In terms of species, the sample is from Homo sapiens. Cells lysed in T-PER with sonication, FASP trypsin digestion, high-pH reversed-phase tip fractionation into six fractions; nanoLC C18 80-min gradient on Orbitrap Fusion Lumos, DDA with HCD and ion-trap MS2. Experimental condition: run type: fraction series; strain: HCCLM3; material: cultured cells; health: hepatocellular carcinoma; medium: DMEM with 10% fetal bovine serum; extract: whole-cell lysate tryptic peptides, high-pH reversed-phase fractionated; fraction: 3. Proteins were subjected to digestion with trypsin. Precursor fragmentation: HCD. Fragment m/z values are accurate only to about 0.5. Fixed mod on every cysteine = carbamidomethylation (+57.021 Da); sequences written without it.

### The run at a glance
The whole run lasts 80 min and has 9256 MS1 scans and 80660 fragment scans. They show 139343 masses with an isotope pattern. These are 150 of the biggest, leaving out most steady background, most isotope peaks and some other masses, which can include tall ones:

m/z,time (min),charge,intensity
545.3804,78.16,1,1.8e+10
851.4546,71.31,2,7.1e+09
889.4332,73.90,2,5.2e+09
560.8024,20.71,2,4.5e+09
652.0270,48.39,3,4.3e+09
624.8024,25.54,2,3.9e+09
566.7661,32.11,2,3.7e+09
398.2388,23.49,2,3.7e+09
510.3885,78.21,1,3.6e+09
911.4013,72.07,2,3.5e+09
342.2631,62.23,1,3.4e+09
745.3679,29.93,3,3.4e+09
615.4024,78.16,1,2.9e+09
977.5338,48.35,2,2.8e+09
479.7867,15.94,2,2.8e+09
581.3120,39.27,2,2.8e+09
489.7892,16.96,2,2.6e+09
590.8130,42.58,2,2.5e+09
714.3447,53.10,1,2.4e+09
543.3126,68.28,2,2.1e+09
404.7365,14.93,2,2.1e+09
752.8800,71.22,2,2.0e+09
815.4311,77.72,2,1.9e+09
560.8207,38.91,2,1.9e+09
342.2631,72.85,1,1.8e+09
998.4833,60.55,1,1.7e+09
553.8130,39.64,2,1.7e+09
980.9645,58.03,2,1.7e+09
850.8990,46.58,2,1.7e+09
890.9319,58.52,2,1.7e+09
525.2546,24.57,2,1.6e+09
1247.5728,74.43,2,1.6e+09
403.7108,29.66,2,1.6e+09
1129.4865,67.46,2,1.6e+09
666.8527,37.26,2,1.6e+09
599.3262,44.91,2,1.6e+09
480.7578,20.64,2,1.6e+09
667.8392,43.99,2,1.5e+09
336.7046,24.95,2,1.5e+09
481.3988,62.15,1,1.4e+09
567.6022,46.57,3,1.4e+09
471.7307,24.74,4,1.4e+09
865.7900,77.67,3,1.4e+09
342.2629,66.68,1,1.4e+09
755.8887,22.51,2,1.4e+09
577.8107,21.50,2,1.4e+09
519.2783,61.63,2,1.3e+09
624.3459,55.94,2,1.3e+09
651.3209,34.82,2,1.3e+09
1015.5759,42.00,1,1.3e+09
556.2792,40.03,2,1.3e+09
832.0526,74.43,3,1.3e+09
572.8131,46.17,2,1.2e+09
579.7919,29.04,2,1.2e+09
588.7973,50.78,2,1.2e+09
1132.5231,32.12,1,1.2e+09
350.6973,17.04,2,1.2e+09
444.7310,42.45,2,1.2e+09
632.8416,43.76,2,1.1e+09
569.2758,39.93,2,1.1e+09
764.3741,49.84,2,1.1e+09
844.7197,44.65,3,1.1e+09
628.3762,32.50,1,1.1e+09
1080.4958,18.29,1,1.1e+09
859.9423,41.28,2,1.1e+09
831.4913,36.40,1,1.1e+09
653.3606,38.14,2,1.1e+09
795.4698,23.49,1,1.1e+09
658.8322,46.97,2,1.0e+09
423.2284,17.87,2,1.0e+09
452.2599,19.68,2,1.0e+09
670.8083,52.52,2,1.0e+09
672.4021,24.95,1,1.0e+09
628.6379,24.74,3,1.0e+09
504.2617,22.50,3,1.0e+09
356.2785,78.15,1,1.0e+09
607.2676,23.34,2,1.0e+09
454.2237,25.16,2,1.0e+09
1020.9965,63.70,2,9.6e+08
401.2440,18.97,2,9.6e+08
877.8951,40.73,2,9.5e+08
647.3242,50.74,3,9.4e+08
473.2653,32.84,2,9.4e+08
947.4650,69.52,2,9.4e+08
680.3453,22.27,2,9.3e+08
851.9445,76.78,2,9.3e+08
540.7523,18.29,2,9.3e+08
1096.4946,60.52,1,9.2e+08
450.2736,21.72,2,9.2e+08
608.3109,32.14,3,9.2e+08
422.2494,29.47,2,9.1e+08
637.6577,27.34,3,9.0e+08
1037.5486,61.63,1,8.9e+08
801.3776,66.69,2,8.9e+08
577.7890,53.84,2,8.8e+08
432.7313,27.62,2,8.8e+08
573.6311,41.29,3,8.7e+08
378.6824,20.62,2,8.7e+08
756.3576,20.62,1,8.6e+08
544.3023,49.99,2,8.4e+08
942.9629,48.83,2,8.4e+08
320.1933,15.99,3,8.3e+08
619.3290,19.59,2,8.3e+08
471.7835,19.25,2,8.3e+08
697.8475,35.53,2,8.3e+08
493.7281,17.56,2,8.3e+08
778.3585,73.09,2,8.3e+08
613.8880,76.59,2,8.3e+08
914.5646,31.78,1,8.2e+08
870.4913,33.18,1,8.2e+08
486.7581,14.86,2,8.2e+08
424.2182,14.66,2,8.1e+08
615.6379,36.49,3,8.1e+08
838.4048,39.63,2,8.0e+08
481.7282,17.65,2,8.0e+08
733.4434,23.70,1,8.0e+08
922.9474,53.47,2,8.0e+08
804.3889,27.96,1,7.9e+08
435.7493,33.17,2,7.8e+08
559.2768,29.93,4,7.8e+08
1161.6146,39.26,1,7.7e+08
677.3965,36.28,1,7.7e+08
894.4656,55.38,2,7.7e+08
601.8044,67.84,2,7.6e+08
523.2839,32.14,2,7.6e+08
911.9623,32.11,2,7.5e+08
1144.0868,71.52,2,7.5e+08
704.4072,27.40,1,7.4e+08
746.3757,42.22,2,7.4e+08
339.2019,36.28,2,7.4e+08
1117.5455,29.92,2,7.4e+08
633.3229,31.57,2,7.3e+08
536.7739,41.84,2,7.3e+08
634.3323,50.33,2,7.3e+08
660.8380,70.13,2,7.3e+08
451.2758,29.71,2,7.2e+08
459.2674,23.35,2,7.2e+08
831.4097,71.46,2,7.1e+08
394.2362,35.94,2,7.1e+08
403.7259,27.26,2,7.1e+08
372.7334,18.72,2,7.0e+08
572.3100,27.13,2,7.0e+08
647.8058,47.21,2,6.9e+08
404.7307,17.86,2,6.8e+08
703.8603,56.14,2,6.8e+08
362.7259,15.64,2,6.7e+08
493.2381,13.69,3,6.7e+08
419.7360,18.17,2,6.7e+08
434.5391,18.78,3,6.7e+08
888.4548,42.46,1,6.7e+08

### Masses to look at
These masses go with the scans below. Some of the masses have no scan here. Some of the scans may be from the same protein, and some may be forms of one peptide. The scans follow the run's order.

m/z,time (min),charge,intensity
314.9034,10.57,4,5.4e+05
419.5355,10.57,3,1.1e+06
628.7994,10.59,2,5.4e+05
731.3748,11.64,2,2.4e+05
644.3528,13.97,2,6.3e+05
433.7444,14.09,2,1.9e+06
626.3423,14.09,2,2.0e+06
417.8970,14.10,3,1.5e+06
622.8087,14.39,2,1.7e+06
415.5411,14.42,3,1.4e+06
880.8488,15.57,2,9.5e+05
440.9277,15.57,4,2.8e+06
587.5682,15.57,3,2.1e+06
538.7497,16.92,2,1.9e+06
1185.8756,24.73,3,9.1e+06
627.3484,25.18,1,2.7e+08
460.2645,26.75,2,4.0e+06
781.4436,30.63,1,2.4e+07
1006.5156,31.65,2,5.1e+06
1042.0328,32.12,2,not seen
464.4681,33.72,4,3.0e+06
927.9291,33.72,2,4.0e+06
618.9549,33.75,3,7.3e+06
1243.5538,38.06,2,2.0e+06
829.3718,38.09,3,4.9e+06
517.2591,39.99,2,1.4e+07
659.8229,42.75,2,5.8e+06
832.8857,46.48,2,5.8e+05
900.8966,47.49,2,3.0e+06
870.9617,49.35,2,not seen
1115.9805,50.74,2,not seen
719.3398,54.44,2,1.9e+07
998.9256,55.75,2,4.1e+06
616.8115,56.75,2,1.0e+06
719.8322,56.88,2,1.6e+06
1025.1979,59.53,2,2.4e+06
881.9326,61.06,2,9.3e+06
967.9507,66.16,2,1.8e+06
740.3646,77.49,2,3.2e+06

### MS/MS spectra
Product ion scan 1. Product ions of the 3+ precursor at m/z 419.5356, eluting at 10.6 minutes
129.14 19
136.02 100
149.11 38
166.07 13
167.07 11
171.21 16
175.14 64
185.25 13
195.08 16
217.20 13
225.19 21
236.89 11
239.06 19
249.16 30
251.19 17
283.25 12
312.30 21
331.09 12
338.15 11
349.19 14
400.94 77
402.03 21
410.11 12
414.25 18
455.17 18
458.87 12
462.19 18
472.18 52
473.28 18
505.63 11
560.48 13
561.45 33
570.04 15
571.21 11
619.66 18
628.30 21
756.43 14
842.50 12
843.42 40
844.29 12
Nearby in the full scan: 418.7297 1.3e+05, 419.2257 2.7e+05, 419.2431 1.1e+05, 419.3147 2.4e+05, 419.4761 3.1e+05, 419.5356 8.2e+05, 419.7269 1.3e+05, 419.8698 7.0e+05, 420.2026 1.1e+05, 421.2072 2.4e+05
Best hit: YIHSQGVCHR
How sure: confident
Interpreted peaks:
175.14: y1
312.30: y2
472.18: y3
628.30: y5
756.43: y6
843.42: y7
414.25: b3
251.19: b4++
455.17: y3-NH3
249.16: a2
136.02: imm(Y)
844.29: y7 iso1

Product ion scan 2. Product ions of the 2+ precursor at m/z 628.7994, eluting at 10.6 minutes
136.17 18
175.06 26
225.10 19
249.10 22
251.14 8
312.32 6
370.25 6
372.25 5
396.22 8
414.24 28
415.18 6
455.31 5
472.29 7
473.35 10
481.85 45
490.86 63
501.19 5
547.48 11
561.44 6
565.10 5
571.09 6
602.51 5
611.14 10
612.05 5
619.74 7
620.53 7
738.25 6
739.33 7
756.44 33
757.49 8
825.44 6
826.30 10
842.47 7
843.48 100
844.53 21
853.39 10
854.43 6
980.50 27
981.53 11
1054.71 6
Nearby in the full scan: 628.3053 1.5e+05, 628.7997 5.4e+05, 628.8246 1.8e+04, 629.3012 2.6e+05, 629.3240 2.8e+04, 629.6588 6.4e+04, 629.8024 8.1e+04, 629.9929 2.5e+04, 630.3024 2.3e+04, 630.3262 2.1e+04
The same neutral mass as scan 1, in a different charge state and at about the same time. Recurring here: scan 1's b3, y1, y2, y3, y6 and y7.
Best hit: YIHSQGVCHR
How sure: confident
Interpreted peaks:
175.06: y1
312.32: y2
472.29: y3
756.44: y6
843.48: y7
980.50: y8
490.86: y8++
547.48: y9++
414.24: b3
501.19: b4
455.31: y3-NH3
739.33: y6-NH3
825.44: y7-H2O
481.85: y8-H2O++
396.22: b3-H2O
249.10: a2
473.35: a4
415.18: b3 iso1
844.53: y7 iso1
981.53: y8 iso1

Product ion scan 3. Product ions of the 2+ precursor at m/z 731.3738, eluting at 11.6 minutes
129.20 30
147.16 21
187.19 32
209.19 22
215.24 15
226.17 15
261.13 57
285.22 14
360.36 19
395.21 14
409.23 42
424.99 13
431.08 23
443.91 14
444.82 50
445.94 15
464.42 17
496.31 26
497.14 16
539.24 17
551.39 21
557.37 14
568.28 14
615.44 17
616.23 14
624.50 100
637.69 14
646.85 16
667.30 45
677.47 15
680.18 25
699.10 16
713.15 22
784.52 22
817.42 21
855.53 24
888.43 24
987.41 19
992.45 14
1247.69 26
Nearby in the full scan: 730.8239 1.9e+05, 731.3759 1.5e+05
Best hit: ITPGTHASEHAVNK
How sure: confident
Interpreted peaks:
147.16: y1
261.13: y2
360.36: y3
431.08: y4
568.28: y5
784.52: y7
855.53: y8
992.45: y9
1247.69: y12
624.50: y12++
215.24: b2
129.20: y1-H2O
551.39: y5-NH3
187.19: a2

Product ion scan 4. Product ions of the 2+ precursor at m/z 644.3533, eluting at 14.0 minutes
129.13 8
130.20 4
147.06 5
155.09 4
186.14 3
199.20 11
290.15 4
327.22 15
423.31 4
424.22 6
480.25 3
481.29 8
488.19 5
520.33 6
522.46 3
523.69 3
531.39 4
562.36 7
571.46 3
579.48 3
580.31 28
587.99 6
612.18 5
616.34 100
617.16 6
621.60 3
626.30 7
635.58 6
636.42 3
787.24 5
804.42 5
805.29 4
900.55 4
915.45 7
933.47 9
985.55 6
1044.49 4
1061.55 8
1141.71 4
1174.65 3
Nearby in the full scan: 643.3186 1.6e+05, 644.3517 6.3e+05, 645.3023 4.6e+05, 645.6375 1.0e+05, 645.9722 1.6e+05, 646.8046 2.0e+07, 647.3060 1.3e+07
Best hit: ILQEHEQIKK + a sodium ion in place of a proton (+21.982 Da) (site open)
How sure: fairly confident
Interpreted peaks:
147.06: y1
804.42: y6
933.47: y7
1061.55: y8
531.39: y8++
1174.65: y9
587.99: y9++
900.55: b7
1141.71: b9
129.13: y1-H2O
915.45: y7-H2O
1044.49: y8-NH3
199.20: a2
327.22: a3
985.55: a8
635.58: precursor-H2O++

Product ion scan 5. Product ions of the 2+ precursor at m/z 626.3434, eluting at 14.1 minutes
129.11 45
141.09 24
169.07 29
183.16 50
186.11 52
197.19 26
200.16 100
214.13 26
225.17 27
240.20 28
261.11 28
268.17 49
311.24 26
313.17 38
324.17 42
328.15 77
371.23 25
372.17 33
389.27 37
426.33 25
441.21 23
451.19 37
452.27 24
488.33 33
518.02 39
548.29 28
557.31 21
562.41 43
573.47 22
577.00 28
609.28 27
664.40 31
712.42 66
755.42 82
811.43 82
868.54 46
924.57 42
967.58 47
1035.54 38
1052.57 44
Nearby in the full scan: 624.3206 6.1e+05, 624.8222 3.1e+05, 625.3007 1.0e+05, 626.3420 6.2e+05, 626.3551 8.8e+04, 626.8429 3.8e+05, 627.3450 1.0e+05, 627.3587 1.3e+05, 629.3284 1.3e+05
Best hit: AQQIVSHVQNK
How sure: confident
Interpreted peaks:
261.11: y2
389.27: y3
488.33: y4
313.17: y5++
712.42: y6
811.43: y7
924.57: y8
1052.57: y9
200.16: b2
328.15: b3
441.21: b4
129.11: y1-H2O
371.23: y3-H2O
183.16: b2-NH3
311.24: b3-NH3
609.28: b6-H2O

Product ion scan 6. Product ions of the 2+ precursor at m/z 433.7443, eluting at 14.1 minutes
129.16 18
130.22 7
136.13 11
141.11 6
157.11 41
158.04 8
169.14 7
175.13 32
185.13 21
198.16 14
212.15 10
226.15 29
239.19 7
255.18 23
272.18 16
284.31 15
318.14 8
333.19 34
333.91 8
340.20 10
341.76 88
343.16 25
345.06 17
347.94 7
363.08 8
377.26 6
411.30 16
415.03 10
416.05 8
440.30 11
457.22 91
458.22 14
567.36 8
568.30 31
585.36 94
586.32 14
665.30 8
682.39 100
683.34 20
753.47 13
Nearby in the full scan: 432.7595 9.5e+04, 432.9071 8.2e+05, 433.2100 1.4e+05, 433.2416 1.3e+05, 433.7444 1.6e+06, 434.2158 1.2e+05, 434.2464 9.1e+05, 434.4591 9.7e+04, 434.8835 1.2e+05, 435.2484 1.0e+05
Best hit: IAPQNAPR
How sure: confident
Interpreted peaks:
175.13: y1
272.18: y2
343.16: y3
457.22: y4
585.36: y5
682.39: y6
341.76: y6++
753.47: y7
377.26: y7++
185.13: b2
255.18: y2-NH3
440.30: y4-NH3
568.30: y5-NH3
665.30: y6-NH3
157.11: a2
458.22: y4 iso1
586.32: y5 iso1
683.34: y6 iso1

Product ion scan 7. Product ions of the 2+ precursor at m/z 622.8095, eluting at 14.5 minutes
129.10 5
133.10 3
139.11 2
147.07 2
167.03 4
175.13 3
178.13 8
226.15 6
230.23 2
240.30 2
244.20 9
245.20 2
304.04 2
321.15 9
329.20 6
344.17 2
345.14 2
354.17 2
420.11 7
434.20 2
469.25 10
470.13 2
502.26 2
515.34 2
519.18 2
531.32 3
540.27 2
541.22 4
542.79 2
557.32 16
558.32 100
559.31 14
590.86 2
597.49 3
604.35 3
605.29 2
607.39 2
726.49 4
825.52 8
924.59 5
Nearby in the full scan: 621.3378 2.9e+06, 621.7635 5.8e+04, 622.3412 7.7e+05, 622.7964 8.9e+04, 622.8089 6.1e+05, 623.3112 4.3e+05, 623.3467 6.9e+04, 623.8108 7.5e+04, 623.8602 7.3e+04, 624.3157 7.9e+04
Best hit: CCVVEKPQPK
How sure: confident
Interpreted peaks:
147.07: y1
244.20: y2
469.25: y4
597.49: y5
726.49: y6
825.52: y7
924.59: y8
542.79: y9++
321.15: b2
420.11: b3
129.10: y1-H2O
226.15: y2-H2O
304.04: b2-NH3
133.10: a1
470.13: y4 iso1

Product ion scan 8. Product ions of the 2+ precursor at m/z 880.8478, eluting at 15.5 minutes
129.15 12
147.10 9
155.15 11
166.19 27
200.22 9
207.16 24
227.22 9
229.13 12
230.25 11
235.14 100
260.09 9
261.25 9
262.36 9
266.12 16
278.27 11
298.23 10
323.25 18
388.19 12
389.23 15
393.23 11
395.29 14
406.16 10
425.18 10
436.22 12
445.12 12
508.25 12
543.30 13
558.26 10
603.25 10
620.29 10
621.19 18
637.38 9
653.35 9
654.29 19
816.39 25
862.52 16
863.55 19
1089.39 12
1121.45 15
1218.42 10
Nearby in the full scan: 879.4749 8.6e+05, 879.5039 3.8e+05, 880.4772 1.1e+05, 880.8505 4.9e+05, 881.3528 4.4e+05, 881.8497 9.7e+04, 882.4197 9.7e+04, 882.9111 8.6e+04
Best hit: PHCFNCGSEEHQMK
How sure: confident
Interpreted peaks:
147.10: y1
278.27: y2
406.16: y3
543.30: y4
235.14: b2
395.29: b3
816.39: b6
1089.39: b9
1218.42: b10
129.15: y1-H2O
261.25: y2-NH3
388.19: y3-H2O
389.23: y3-NH3
654.29: y5-H2O
207.16: a2

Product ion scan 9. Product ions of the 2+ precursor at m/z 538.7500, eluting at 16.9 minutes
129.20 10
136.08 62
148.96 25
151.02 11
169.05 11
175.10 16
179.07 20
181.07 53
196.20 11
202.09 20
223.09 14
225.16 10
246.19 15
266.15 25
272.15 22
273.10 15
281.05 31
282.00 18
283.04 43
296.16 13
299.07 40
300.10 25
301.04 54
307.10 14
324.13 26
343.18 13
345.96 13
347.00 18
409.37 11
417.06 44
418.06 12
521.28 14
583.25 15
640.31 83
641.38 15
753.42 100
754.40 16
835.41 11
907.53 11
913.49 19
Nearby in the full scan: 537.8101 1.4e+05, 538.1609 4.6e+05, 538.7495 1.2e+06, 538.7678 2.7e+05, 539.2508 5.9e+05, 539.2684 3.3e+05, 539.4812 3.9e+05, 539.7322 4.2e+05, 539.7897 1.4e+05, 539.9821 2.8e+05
Best hit: YCLGSSHPR
How sure: confident
Interpreted peaks:
175.10: y1
272.15: y2
409.37: y3
583.25: y5
640.31: y6
753.42: y7
913.49: y8
324.13: b2
296.16: a2
641.38: y6 iso1
754.40: y7 iso1

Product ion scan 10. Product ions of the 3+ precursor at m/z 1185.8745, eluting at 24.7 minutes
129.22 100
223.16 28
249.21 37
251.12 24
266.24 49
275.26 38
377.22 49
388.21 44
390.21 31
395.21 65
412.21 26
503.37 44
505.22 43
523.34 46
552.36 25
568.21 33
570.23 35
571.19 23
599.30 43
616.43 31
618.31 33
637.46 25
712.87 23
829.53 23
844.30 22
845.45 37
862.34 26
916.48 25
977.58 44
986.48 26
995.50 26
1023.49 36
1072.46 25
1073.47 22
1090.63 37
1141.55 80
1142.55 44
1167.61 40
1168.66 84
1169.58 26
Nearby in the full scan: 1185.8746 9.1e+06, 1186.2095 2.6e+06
Best hit: EQHQHSDLDSNQTHSSGTVTSSSSTANIDDLKK as its M+1 isotope
How sure: fairly confident
Interpreted peaks:
275.26: y2
388.21: y3
503.37: y4
618.31: y5
845.45: y7
712.87: y21+++
395.21: b3
523.34: b4
862.34: b7
1090.63: b9
829.53: b14++
995.50: b18++
129.22: y1-H2O
377.22: b3-H2O
505.22: b4-H2O
844.30: b7-H2O
1072.46: b9-H2O
637.46: b11-H2O++
986.48: b18-H2O++
916.48: y8 or b16++

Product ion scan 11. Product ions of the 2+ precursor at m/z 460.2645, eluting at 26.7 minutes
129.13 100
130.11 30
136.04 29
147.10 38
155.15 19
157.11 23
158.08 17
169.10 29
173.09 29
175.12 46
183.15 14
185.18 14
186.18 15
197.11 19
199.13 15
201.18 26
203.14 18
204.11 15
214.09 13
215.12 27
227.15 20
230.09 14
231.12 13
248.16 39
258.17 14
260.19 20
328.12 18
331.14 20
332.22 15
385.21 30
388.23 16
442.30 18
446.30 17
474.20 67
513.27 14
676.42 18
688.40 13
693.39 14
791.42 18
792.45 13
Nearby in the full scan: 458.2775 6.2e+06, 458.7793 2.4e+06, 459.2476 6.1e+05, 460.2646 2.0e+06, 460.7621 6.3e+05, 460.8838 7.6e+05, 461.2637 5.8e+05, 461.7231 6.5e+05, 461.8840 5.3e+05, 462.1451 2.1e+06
Best hit: KGFLPETK
How sure: leaning
Interpreted peaks:
147.10: y1
248.16: y2
474.20: y4
791.42: y7
186.18: b2
446.30: b4
129.13: y1-H2O
169.10: b2-NH3

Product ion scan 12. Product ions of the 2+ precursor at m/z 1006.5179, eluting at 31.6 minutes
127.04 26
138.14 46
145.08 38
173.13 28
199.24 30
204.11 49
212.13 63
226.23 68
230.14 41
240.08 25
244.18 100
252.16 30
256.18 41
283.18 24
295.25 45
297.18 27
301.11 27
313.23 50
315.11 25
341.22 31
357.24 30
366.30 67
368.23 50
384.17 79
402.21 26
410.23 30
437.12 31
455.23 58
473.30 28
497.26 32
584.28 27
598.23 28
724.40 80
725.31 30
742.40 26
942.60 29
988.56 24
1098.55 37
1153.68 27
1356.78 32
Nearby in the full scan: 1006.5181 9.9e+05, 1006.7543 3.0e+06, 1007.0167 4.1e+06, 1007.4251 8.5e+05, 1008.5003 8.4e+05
Best hit: ASAATAAPTATPAAQESGTIPK
How sure: fairly confident
Interpreted peaks:
244.18: y2
357.24: y3
1098.55: y11
230.14: b3
301.11: b4
402.21: b5
473.30: b6
742.40: b9
1153.68: b14
226.23: y2-H2O
584.28: y6-H2O
212.13: b3-H2O
283.18: b4-H2O
384.17: b5-H2O
455.23: b6-H2O
724.40: b9-H2O
725.31: b9-H2O iso1

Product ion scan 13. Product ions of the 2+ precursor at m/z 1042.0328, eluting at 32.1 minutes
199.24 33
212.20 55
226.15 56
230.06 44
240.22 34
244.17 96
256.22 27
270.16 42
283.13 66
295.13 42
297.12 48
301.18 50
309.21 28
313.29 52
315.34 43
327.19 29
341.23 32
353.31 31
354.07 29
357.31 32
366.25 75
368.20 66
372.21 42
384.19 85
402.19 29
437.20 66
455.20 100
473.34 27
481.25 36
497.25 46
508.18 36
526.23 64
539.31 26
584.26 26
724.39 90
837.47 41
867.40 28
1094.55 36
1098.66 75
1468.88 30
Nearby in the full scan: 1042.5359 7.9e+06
Relative to scan 12, the neutral mass is about 71.03 Da heavier. The peaks in common include scan 12's y2, y3 and y11. Moved by the same mass: that scan's b3 to 301.18 (b4 here), b4 to 372.21 (b5 here), b5 to 473.34 (b6 here).
Best hit: AASAATAAPTATPAAQESGTIPK
How sure: fairly confident
Interpreted peaks:
244.17: y2
357.31: y3
1098.66: y11
1468.88: y15
230.06: b3
301.18: b4
372.21: b5
473.34: b6
226.15: y2-H2O
584.26: y6-H2O
212.20: b3-H2O
283.13: b4-H2O
455.20: b6-H2O
526.23: b7-H2O
867.40: b11-NH3

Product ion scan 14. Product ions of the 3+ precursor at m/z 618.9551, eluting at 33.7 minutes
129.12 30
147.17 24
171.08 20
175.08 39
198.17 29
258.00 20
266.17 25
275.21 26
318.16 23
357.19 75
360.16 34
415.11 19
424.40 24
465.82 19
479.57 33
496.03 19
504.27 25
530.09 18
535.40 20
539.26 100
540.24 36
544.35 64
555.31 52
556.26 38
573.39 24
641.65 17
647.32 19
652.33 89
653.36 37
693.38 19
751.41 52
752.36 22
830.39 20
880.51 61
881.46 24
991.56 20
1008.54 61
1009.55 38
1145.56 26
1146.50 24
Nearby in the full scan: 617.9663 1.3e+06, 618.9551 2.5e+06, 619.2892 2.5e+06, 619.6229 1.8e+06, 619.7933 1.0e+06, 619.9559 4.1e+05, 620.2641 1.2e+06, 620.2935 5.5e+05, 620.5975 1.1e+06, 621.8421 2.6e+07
Best hit: QSIEDHHQEVIGFCR
How sure: confident
Interpreted peaks:
175.08: y1
539.26: y4
652.33: y5
751.41: y6
880.51: y7
1008.54: y8
1145.56: y9
641.65: y10++
424.40: b7++
318.16: y2-NH3
198.17: b2-H2O
693.38: b6-NH3
830.39: b7-NH3
415.11: b7-H2O++
573.39: y9++ or b5
540.24: y4 iso1
653.36: y5 iso1
752.36: y6 iso1
881.46: y7 iso1
1009.55: y8 iso1
1146.50: y9 iso1

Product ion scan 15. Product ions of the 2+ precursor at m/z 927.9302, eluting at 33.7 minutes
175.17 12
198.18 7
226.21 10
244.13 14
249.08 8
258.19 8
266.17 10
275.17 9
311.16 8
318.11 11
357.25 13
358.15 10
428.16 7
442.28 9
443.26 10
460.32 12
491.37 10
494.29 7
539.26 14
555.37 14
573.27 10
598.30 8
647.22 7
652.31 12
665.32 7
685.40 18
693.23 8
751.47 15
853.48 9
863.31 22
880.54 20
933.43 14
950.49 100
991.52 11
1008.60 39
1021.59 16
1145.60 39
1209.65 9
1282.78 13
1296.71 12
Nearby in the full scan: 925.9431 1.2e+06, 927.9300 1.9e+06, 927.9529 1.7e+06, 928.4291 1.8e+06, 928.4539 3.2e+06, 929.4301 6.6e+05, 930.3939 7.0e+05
The same neutral mass as scan 14, in a different charge state and at about the same time. Recurring here: that scan's y1, y4, y5, y6, y7, y8 and y9.
Best hit: QSIEDHHQEVIGFCR
How sure: confident
Interpreted peaks:
175.17: y1
539.26: y4
652.31: y5
751.47: y6
880.54: y7
1008.60: y8
1145.60: y9
1282.78: y10
573.27: b5
318.11: y2-NH3
991.52: y8-NH3
198.18: b2-H2O
311.16: b3-H2O
555.37: b5-H2O
693.23: b6-NH3

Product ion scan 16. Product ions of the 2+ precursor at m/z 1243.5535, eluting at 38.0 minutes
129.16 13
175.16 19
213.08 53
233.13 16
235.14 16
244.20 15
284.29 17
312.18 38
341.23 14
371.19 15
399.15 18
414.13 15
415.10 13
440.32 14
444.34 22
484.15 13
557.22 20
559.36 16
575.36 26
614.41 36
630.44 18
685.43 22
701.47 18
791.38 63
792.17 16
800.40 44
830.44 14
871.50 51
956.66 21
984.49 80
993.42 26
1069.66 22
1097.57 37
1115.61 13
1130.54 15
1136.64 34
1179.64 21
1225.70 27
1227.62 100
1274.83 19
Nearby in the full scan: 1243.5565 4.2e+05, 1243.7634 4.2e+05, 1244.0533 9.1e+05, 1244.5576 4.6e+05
Best hit: FLPDVSASSPEEPHSDSEGAGSGAR
How sure: fairly confident
Interpreted peaks:
175.16: y1
575.36: y7
791.38: y9
993.42: y11
1227.62: y13
614.41: y13++
956.66: b18++
244.20: b2-NH3
341.23: b3-NH3
233.13: a2
1130.54: y12 or b11

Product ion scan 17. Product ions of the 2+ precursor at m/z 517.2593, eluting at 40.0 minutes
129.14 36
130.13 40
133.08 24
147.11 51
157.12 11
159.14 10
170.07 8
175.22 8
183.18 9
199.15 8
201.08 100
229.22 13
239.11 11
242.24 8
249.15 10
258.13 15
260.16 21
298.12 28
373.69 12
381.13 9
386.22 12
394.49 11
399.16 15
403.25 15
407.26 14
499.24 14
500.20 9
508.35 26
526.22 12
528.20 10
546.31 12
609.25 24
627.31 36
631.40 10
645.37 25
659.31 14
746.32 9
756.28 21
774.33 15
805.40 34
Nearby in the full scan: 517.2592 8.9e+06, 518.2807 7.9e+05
Best hit: DLCHTFIK
How sure: confident
Interpreted peaks:
147.11: y1
260.16: y2
407.26: y3
508.35: y4
645.37: y5
805.40: y6
403.25: y6++
229.22: b2
526.22: b4
627.31: b5
774.33: b6
129.14: y1-H2O
130.13: y1-NH3
242.24: y2-H2O
609.25: b5-H2O
756.28: b6-H2O
201.08: a2
746.32: a6

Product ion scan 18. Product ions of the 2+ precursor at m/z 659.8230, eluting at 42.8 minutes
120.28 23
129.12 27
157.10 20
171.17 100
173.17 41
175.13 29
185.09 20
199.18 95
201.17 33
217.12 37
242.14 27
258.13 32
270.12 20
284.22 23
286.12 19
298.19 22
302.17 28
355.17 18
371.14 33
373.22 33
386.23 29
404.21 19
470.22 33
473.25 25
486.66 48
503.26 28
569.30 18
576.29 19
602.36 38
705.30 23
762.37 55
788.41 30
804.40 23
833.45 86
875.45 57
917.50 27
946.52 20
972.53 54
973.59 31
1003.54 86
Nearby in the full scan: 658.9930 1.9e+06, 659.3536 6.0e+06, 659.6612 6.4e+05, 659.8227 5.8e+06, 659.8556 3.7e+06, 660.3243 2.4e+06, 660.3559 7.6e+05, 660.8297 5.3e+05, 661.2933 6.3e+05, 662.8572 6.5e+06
Best hit: DTVGLACEAINR
How sure: confident
Interpreted peaks:
175.13: y1
473.25: y4
602.36: y5
762.37: y6
833.45: y7
946.52: y8
1003.54: y9
217.12: b2
373.22: b4
917.50: b9
157.10: y1-H2O
199.18: b2-H2O
298.19: b3-H2O
355.17: b4-H2O

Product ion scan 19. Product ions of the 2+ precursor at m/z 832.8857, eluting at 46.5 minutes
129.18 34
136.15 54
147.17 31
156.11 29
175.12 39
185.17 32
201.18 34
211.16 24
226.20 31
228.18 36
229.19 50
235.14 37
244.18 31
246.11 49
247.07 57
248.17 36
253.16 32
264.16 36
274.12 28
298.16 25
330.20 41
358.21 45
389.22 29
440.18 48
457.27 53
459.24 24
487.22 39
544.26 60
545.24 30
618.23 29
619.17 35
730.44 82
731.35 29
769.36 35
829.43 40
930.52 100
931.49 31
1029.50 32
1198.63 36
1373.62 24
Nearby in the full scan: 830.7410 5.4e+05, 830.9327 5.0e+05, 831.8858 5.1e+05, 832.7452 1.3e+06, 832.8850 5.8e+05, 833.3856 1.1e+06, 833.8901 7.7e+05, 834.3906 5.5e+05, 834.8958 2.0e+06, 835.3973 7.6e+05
Best hit: QYDNDVTVWSPQGR
How sure: confident
Interpreted peaks:
175.12: y1
457.27: y4
544.26: y5
730.44: y6
829.43: y7
930.52: y8
1029.50: y9
1373.62: y12
274.12: b2-H2O
389.22: b3-H2O
618.23: b5-H2O
619.17: b5-NH3
264.16: a2
136.15: imm(Y)
731.35: y6 iso1
931.49: y8 iso1

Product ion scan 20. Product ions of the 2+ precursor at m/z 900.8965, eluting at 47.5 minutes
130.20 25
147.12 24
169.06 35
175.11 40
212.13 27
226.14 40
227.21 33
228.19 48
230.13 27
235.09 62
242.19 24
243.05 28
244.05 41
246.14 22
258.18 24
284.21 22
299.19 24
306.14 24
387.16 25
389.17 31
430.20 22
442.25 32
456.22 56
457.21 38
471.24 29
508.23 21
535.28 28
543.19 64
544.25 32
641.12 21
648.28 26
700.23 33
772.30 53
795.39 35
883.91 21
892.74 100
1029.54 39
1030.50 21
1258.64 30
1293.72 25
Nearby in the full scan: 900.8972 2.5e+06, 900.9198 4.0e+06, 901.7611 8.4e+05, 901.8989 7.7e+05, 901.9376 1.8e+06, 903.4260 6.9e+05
Best hit: NQYDNDVTVWSPQGR with a sodium ion in place of a proton (+21.982 Da); the site is not settled
How sure: tentative
Interpreted peaks:
175.11: y1
1029.54: y9
1258.64: y11
243.05: b2
543.19: b4
772.30: b6
226.14: b2-NH3
389.17: b3-NH3
1030.50: y9 iso1

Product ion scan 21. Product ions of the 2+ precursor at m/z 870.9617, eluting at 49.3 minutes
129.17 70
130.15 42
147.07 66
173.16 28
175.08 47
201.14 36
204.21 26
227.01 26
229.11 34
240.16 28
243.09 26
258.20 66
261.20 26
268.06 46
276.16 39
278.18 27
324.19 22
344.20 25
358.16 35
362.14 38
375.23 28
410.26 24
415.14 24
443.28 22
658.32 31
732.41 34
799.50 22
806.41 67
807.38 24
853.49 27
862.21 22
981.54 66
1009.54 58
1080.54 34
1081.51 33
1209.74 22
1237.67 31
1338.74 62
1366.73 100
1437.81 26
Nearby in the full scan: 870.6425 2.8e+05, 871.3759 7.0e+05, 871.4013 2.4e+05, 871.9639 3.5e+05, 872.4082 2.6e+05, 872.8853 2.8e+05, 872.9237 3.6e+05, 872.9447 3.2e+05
Best hit: ATLEVERPLPMEVEK
How sure: confident
Interpreted peaks:
147.07: y1
276.16: y2
375.23: y3
732.41: y6
173.16: b2
415.14: b4
799.50: b7
1009.54: b9
1237.67: b11
1366.73: b12
129.17: y1-H2O
258.20: a3
1209.74: a11 or y10-H2O
1437.81: a13 or y12-H2O
862.21: precursor-H2O++

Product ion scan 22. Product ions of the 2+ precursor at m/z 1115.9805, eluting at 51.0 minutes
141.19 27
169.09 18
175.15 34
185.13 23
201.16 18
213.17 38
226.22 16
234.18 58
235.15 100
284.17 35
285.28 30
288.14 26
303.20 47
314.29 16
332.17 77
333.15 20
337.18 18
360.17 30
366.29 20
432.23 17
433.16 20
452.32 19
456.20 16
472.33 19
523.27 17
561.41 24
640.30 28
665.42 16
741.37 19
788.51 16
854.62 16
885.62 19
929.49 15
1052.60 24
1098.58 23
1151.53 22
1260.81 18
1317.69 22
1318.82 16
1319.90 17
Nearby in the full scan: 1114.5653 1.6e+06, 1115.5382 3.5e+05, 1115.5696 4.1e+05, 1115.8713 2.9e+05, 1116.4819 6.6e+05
Best hit: HPDFADACGLMNNNIEEQR
How sure: confident
Interpreted peaks:
175.15: y1
303.20: y2
432.23: y3
561.41: y4
788.51: y6
1260.81: y10
1317.69: y11
235.15: b2
332.17: b3-H2O
665.42: b12++ or b6-H2O
1318.82: y11 iso1

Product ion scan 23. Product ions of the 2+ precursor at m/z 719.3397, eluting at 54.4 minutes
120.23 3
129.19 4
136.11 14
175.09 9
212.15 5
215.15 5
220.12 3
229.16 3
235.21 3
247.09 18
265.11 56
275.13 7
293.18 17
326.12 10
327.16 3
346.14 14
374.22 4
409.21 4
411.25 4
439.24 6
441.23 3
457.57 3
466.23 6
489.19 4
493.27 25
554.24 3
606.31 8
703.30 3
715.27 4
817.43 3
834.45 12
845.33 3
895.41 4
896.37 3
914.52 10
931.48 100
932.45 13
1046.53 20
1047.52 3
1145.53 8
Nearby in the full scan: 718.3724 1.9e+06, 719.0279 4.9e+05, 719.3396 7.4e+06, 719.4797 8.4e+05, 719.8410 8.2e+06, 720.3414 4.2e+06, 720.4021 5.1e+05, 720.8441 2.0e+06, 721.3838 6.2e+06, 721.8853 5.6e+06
Best hit: EYVDPNNIFGNR
How sure: confident
Interpreted peaks:
175.09: y1
346.14: y3
493.27: y4
606.31: y5
834.45: y7
931.48: y8
466.23: y8++
1046.53: y9
1145.53: y10
293.18: b2
703.30: y6-NH3
817.43: y7-NH3
914.52: y8-NH3
275.13: b2-H2O
374.22: b3-H2O
489.19: b4-H2O
265.11: a2
120.23: imm(F)
136.11: imm(Y)
932.45: y8 iso1
1047.52: y9 iso1

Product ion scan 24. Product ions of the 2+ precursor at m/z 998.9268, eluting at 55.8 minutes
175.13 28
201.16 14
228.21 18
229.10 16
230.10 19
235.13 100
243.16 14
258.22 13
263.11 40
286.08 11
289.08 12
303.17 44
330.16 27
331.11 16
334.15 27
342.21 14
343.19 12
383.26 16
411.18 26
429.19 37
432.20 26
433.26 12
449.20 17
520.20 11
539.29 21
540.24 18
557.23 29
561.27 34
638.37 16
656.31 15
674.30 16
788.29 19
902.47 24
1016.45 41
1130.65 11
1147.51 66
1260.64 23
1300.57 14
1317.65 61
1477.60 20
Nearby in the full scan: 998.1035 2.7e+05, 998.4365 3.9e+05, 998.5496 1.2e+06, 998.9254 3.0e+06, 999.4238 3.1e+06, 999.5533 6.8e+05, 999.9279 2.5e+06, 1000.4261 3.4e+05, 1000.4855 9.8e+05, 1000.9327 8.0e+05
Relative to scan 22, this peptide measures about 234.11 Da lighter. Recurring here: that scan's y1, y2, y3, y4, y6, y10 and y11.
Best hit: DFADACGLMNNNIEEQR
How sure: confident
Interpreted peaks:
175.13: y1
303.17: y2
432.20: y3
561.27: y4
674.30: y5
788.29: y6
902.47: y7
1016.45: y8
1147.51: y9
1260.64: y10
1317.65: y11
1477.60: y12
263.11: b2
334.15: b3
449.20: b4
520.20: b5
286.08: y2-NH3
656.31: y5-H2O
1300.57: y11-NH3
235.13: a2

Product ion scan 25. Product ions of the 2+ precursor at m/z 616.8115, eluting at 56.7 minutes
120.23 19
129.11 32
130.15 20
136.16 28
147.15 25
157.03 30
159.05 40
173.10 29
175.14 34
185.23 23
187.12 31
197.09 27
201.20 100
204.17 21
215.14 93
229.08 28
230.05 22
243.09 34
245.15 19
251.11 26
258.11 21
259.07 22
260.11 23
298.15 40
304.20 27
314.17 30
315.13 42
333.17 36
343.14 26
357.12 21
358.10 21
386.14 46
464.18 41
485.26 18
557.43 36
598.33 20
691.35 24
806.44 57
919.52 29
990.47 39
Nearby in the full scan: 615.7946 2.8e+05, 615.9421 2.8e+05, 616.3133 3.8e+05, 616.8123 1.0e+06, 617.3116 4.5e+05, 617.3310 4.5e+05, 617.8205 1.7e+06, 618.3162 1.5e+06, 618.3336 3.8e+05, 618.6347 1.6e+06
Best hit: ELAIDNIMGEK
How sure: confident
Interpreted peaks:
147.15: y1
333.17: y3
464.18: y4
691.35: y6
806.44: y7
919.52: y8
990.47: y9
243.09: b2
314.17: b3
129.11: y1-H2O
258.11: y2-H2O
259.07: y2-NH3
315.13: y3-H2O
215.14: a2

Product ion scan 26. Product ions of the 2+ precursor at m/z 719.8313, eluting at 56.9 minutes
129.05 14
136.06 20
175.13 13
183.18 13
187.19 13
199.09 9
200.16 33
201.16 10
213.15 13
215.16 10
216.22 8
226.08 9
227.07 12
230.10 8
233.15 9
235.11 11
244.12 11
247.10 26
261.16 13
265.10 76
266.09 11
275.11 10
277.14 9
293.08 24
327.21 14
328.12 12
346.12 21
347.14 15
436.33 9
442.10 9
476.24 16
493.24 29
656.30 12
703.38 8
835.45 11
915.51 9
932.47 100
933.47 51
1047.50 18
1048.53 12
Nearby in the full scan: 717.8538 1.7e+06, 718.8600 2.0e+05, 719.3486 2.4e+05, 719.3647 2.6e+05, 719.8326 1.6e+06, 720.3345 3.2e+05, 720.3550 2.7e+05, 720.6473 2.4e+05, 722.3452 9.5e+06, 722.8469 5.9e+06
Relative to scan 23, the neutral mass is about 0.98 Da heavier. The peaks in common include that scan's b2, y1, y3 and y4.
Best hit: EYVDPN(+0.98)NIFGNR
How sure: leaning
Also possible: EYVDPNN(+0.98)IFGNR (doubtful)
Positional isomers that this scan does not fully resolve.
Interpreted peaks, assuming the first:
175.13: y1
346.12: y3
493.24: y4
835.45: y7
932.47: y8
1047.50: y9
293.08: b2
476.24: y4-NH3
703.38: y6-NH3
275.11: b2-H2O
265.10: a2
136.06: imm(Y)
933.47: y8 iso1
1048.53: y9 iso1

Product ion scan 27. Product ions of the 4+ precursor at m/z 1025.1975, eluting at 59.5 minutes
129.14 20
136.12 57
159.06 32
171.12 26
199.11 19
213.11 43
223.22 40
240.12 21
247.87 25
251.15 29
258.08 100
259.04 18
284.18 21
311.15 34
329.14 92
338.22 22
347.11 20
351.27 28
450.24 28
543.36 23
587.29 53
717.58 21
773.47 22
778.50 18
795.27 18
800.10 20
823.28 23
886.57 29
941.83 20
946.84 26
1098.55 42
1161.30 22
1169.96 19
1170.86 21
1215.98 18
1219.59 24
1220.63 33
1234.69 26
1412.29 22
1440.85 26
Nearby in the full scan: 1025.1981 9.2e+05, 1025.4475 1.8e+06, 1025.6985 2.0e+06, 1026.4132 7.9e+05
Best hit: SAVAVYSYSCEGPEEESEDDSHLEGRDPDIWHVGFK as its M+1 isotope
How sure: fairly confident
Interpreted peaks:
351.27: y3
450.24: y4
587.29: y5
773.47: y6
886.57: y7
1098.55: y9
778.50: y13++
1169.96: y20++
1234.69: y21++
1412.29: y24++
941.83: y24+++
1440.85: y25++
258.08: b3
329.14: b4
1170.86: b31+++
129.14: y1-H2O
240.12: b3-H2O
311.15: b4-H2O
823.28: b8-H2O or y21+++
136.12: imm(Y)

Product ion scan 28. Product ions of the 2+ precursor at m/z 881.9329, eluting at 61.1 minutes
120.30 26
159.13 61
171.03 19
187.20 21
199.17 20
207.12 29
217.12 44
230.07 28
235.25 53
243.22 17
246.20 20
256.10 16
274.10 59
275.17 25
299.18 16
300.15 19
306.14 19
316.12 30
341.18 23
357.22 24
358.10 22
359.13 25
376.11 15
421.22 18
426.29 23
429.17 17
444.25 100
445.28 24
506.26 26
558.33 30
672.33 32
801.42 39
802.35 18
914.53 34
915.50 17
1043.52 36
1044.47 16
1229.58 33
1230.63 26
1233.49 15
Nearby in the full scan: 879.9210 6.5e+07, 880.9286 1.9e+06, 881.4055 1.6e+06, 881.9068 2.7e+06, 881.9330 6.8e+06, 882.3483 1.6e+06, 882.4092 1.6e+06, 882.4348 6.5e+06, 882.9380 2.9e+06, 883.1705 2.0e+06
Best hit: FSEGLWEIENNPTVK
How sure: confident
Interpreted peaks:
246.20: y2
444.25: y4
558.33: y5
672.33: y6
801.42: y7
914.53: y8
1043.52: y9
1229.58: y10
235.25: b2
421.22: b4
426.29: y4-H2O
217.12: b2-H2O
207.12: a2
506.26: a5
159.13: imm(W)
445.28: y4 iso1
802.35: y7 iso1
915.50: y8 iso1
1044.47: y9 iso1
1230.63: y10 iso1

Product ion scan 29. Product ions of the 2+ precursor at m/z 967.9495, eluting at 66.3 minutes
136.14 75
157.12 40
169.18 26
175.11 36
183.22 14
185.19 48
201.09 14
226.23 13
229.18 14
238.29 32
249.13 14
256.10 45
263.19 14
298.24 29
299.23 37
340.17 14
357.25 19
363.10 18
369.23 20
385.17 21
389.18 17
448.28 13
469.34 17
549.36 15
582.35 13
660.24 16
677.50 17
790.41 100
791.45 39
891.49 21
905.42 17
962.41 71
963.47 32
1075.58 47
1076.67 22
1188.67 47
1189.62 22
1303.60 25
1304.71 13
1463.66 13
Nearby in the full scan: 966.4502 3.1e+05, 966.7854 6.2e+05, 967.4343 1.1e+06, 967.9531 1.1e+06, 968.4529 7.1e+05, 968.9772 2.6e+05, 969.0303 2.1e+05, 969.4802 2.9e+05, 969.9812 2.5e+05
Best hit: SPAESCDLLGDIQTCIR
How sure: confident
Interpreted peaks:
175.11: y1
448.28: y3
549.36: y4
677.50: y5
790.41: y6
905.42: y7
962.41: y8
1075.58: y9
1188.67: y10
1303.60: y11
1463.66: y12
185.19: b2
256.10: b3
385.17: b4
660.24: y5-NH3
157.12: a2
357.25: a4
791.45: y6 iso1
963.47: y8 iso1
1076.67: y9 iso1
1189.62: y10 iso1
1304.71: y11 iso1

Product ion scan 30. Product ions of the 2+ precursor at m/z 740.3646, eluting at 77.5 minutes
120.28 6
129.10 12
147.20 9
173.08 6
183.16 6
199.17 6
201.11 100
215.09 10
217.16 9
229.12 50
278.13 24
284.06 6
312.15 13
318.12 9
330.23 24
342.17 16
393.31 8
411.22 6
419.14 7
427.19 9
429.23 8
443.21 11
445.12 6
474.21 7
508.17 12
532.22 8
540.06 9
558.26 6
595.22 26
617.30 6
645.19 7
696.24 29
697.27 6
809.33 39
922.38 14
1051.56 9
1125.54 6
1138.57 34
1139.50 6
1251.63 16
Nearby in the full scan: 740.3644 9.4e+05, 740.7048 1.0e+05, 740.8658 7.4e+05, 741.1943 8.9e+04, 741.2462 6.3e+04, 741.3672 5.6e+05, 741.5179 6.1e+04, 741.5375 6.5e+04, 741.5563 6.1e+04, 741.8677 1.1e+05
Best hit: DIISELLTSDDMK
How sure: confident
Interpreted peaks:
147.20: y1
278.13: y2
393.31: y3
508.17: y4
595.22: y5
696.24: y6
809.33: y7
922.38: y8
1051.56: y9
1138.57: y10
1251.63: y11
229.12: b2
342.17: b3
429.23: b4
558.26: b5
129.10: y1-H2O
617.30: y11-H2O++
411.22: b4-H2O
201.11: a2
697.27: y6 iso1
1139.50: y10 iso1

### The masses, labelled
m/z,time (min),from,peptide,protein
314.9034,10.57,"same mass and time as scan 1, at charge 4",YIHSQGVCHR,GSK3A
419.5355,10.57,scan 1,YIHSQGVCHR,GSK3A
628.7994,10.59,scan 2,YIHSQGVCHR,GSK3A
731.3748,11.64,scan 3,ITPGTHASEHAVNK,CIAO2B
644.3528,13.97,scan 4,ILQEHEQIKK with a sodium ion in place of a proton (+21.982 Da); the site is not settled,EIF3A
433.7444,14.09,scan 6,IAPQNAPR,BCLAF1
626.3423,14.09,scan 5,AQQIVSHVQNK,FAM120A
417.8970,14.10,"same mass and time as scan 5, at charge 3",AQQIVSHVQNK,FAM120A
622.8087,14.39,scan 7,CCVVEKPQPK,CDC42SE1
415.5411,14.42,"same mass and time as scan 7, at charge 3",CCVVEKPQPK,CDC42SE1
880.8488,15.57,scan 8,PHCFNCGSEEHQMK,ZCCHC8
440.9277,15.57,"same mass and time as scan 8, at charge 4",PHCFNCGSEEHQMK,ZCCHC8
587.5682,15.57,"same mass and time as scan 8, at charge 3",PHCFNCGSEEHQMK,ZCCHC8
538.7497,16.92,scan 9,YCLGSSHPR,FASTKD2
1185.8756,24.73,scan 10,EQHQHSDLDSNQTHSSGTVTSSSSTANIDDLKK as its M+1 isotope,CKAP5
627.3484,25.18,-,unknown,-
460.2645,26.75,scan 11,KGFLPETK (uncertain),"MYBBP1A, if the peptide is right"
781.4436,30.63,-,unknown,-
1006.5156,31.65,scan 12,ASAATAAPTATPAAQESGTIPK,AGPS
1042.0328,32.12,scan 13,AASAATAAPTATPAAQESGTIPK,AGPS
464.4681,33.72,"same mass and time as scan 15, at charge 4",QSIEDHHQEVIGFCR,FAM120A
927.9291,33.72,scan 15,QSIEDHHQEVIGFCR,FAM120A
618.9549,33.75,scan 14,QSIEDHHQEVIGFCR,FAM120A
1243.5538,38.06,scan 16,FLPDVSASSPEEPHSDSEGAGSGAR,RETREG2
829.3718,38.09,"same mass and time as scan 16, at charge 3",FLPDVSASSPEEPHSDSEGAGSGAR,RETREG2
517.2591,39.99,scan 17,DLCHTFIK,EIF2B1
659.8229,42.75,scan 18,DTVGLACEAINR,DNAJC13
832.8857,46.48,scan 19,QYDNDVTVWSPQGR,PSMA1
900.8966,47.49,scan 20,NQYDNDVTVWSPQGR with a sodium ion in place of a proton (+21.982 Da) (unlocalised) (only a guess),"PSMA1, if the peptide is right"
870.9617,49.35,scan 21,ATLEVERPLPMEVEK,HDGF
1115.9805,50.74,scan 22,HPDFADACGLMNNNIEEQR,DNM1L
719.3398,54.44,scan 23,EYVDPNNIFGNR,AGPS
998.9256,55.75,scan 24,DFADACGLMNNNIEEQR,DNM1L
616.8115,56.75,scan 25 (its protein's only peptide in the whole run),ELAIDNIMGEK,GRAMD1B (rests on one peptide)
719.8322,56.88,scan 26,EYVDPN(+0.98)NIFGNR (site uncertain),AGPS
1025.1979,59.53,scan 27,SAVAVYSYSCEGPEEESEDDSHLEGRDPDIWHVGFK as its M+1 isotope,FTO
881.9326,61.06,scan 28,FSEGLWEIENNPTVK,HDGF
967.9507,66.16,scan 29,SPAESCDLLGDIQTCIR,MYBBP1A
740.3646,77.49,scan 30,DIISELLTSDDMK,FASTKD2

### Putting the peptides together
- Scans 5, 14 and 15: 2 peptides of Constitutive coactivator of PPAR-gamma-like protein 1 (FAM120A, Q9NZB2). These scans cover residues 119-129 and 161-175 of its 1118 residues.
- Scans 9 and 30: 2 peptides of FAST kinase domain-containing protein 2, mitochondrial (FASTKD2, Q9NYY8). These scans cover residues 523-535 and 644-652 of its 710 residues.
- Scans 12, 13, 23 and 26: 3 peptides of Alkyldihydroxyacetonephosphate synthase, peroxisomal (AGPS, O00116). These scans cover residues 63-85 and 644-655 of its 658 residues.
- Scans 21 and 28: 2 peptides of Hepatoma-derived growth factor (HDGF, P51858). These scans cover residues 82-96 and 183-197 of its 240 residues.
- Scans 22 and 24: 2 peptides of Dynamin-1-like protein (DNM1L, O00429). These scans cover residues 498-516 of its 736 residues.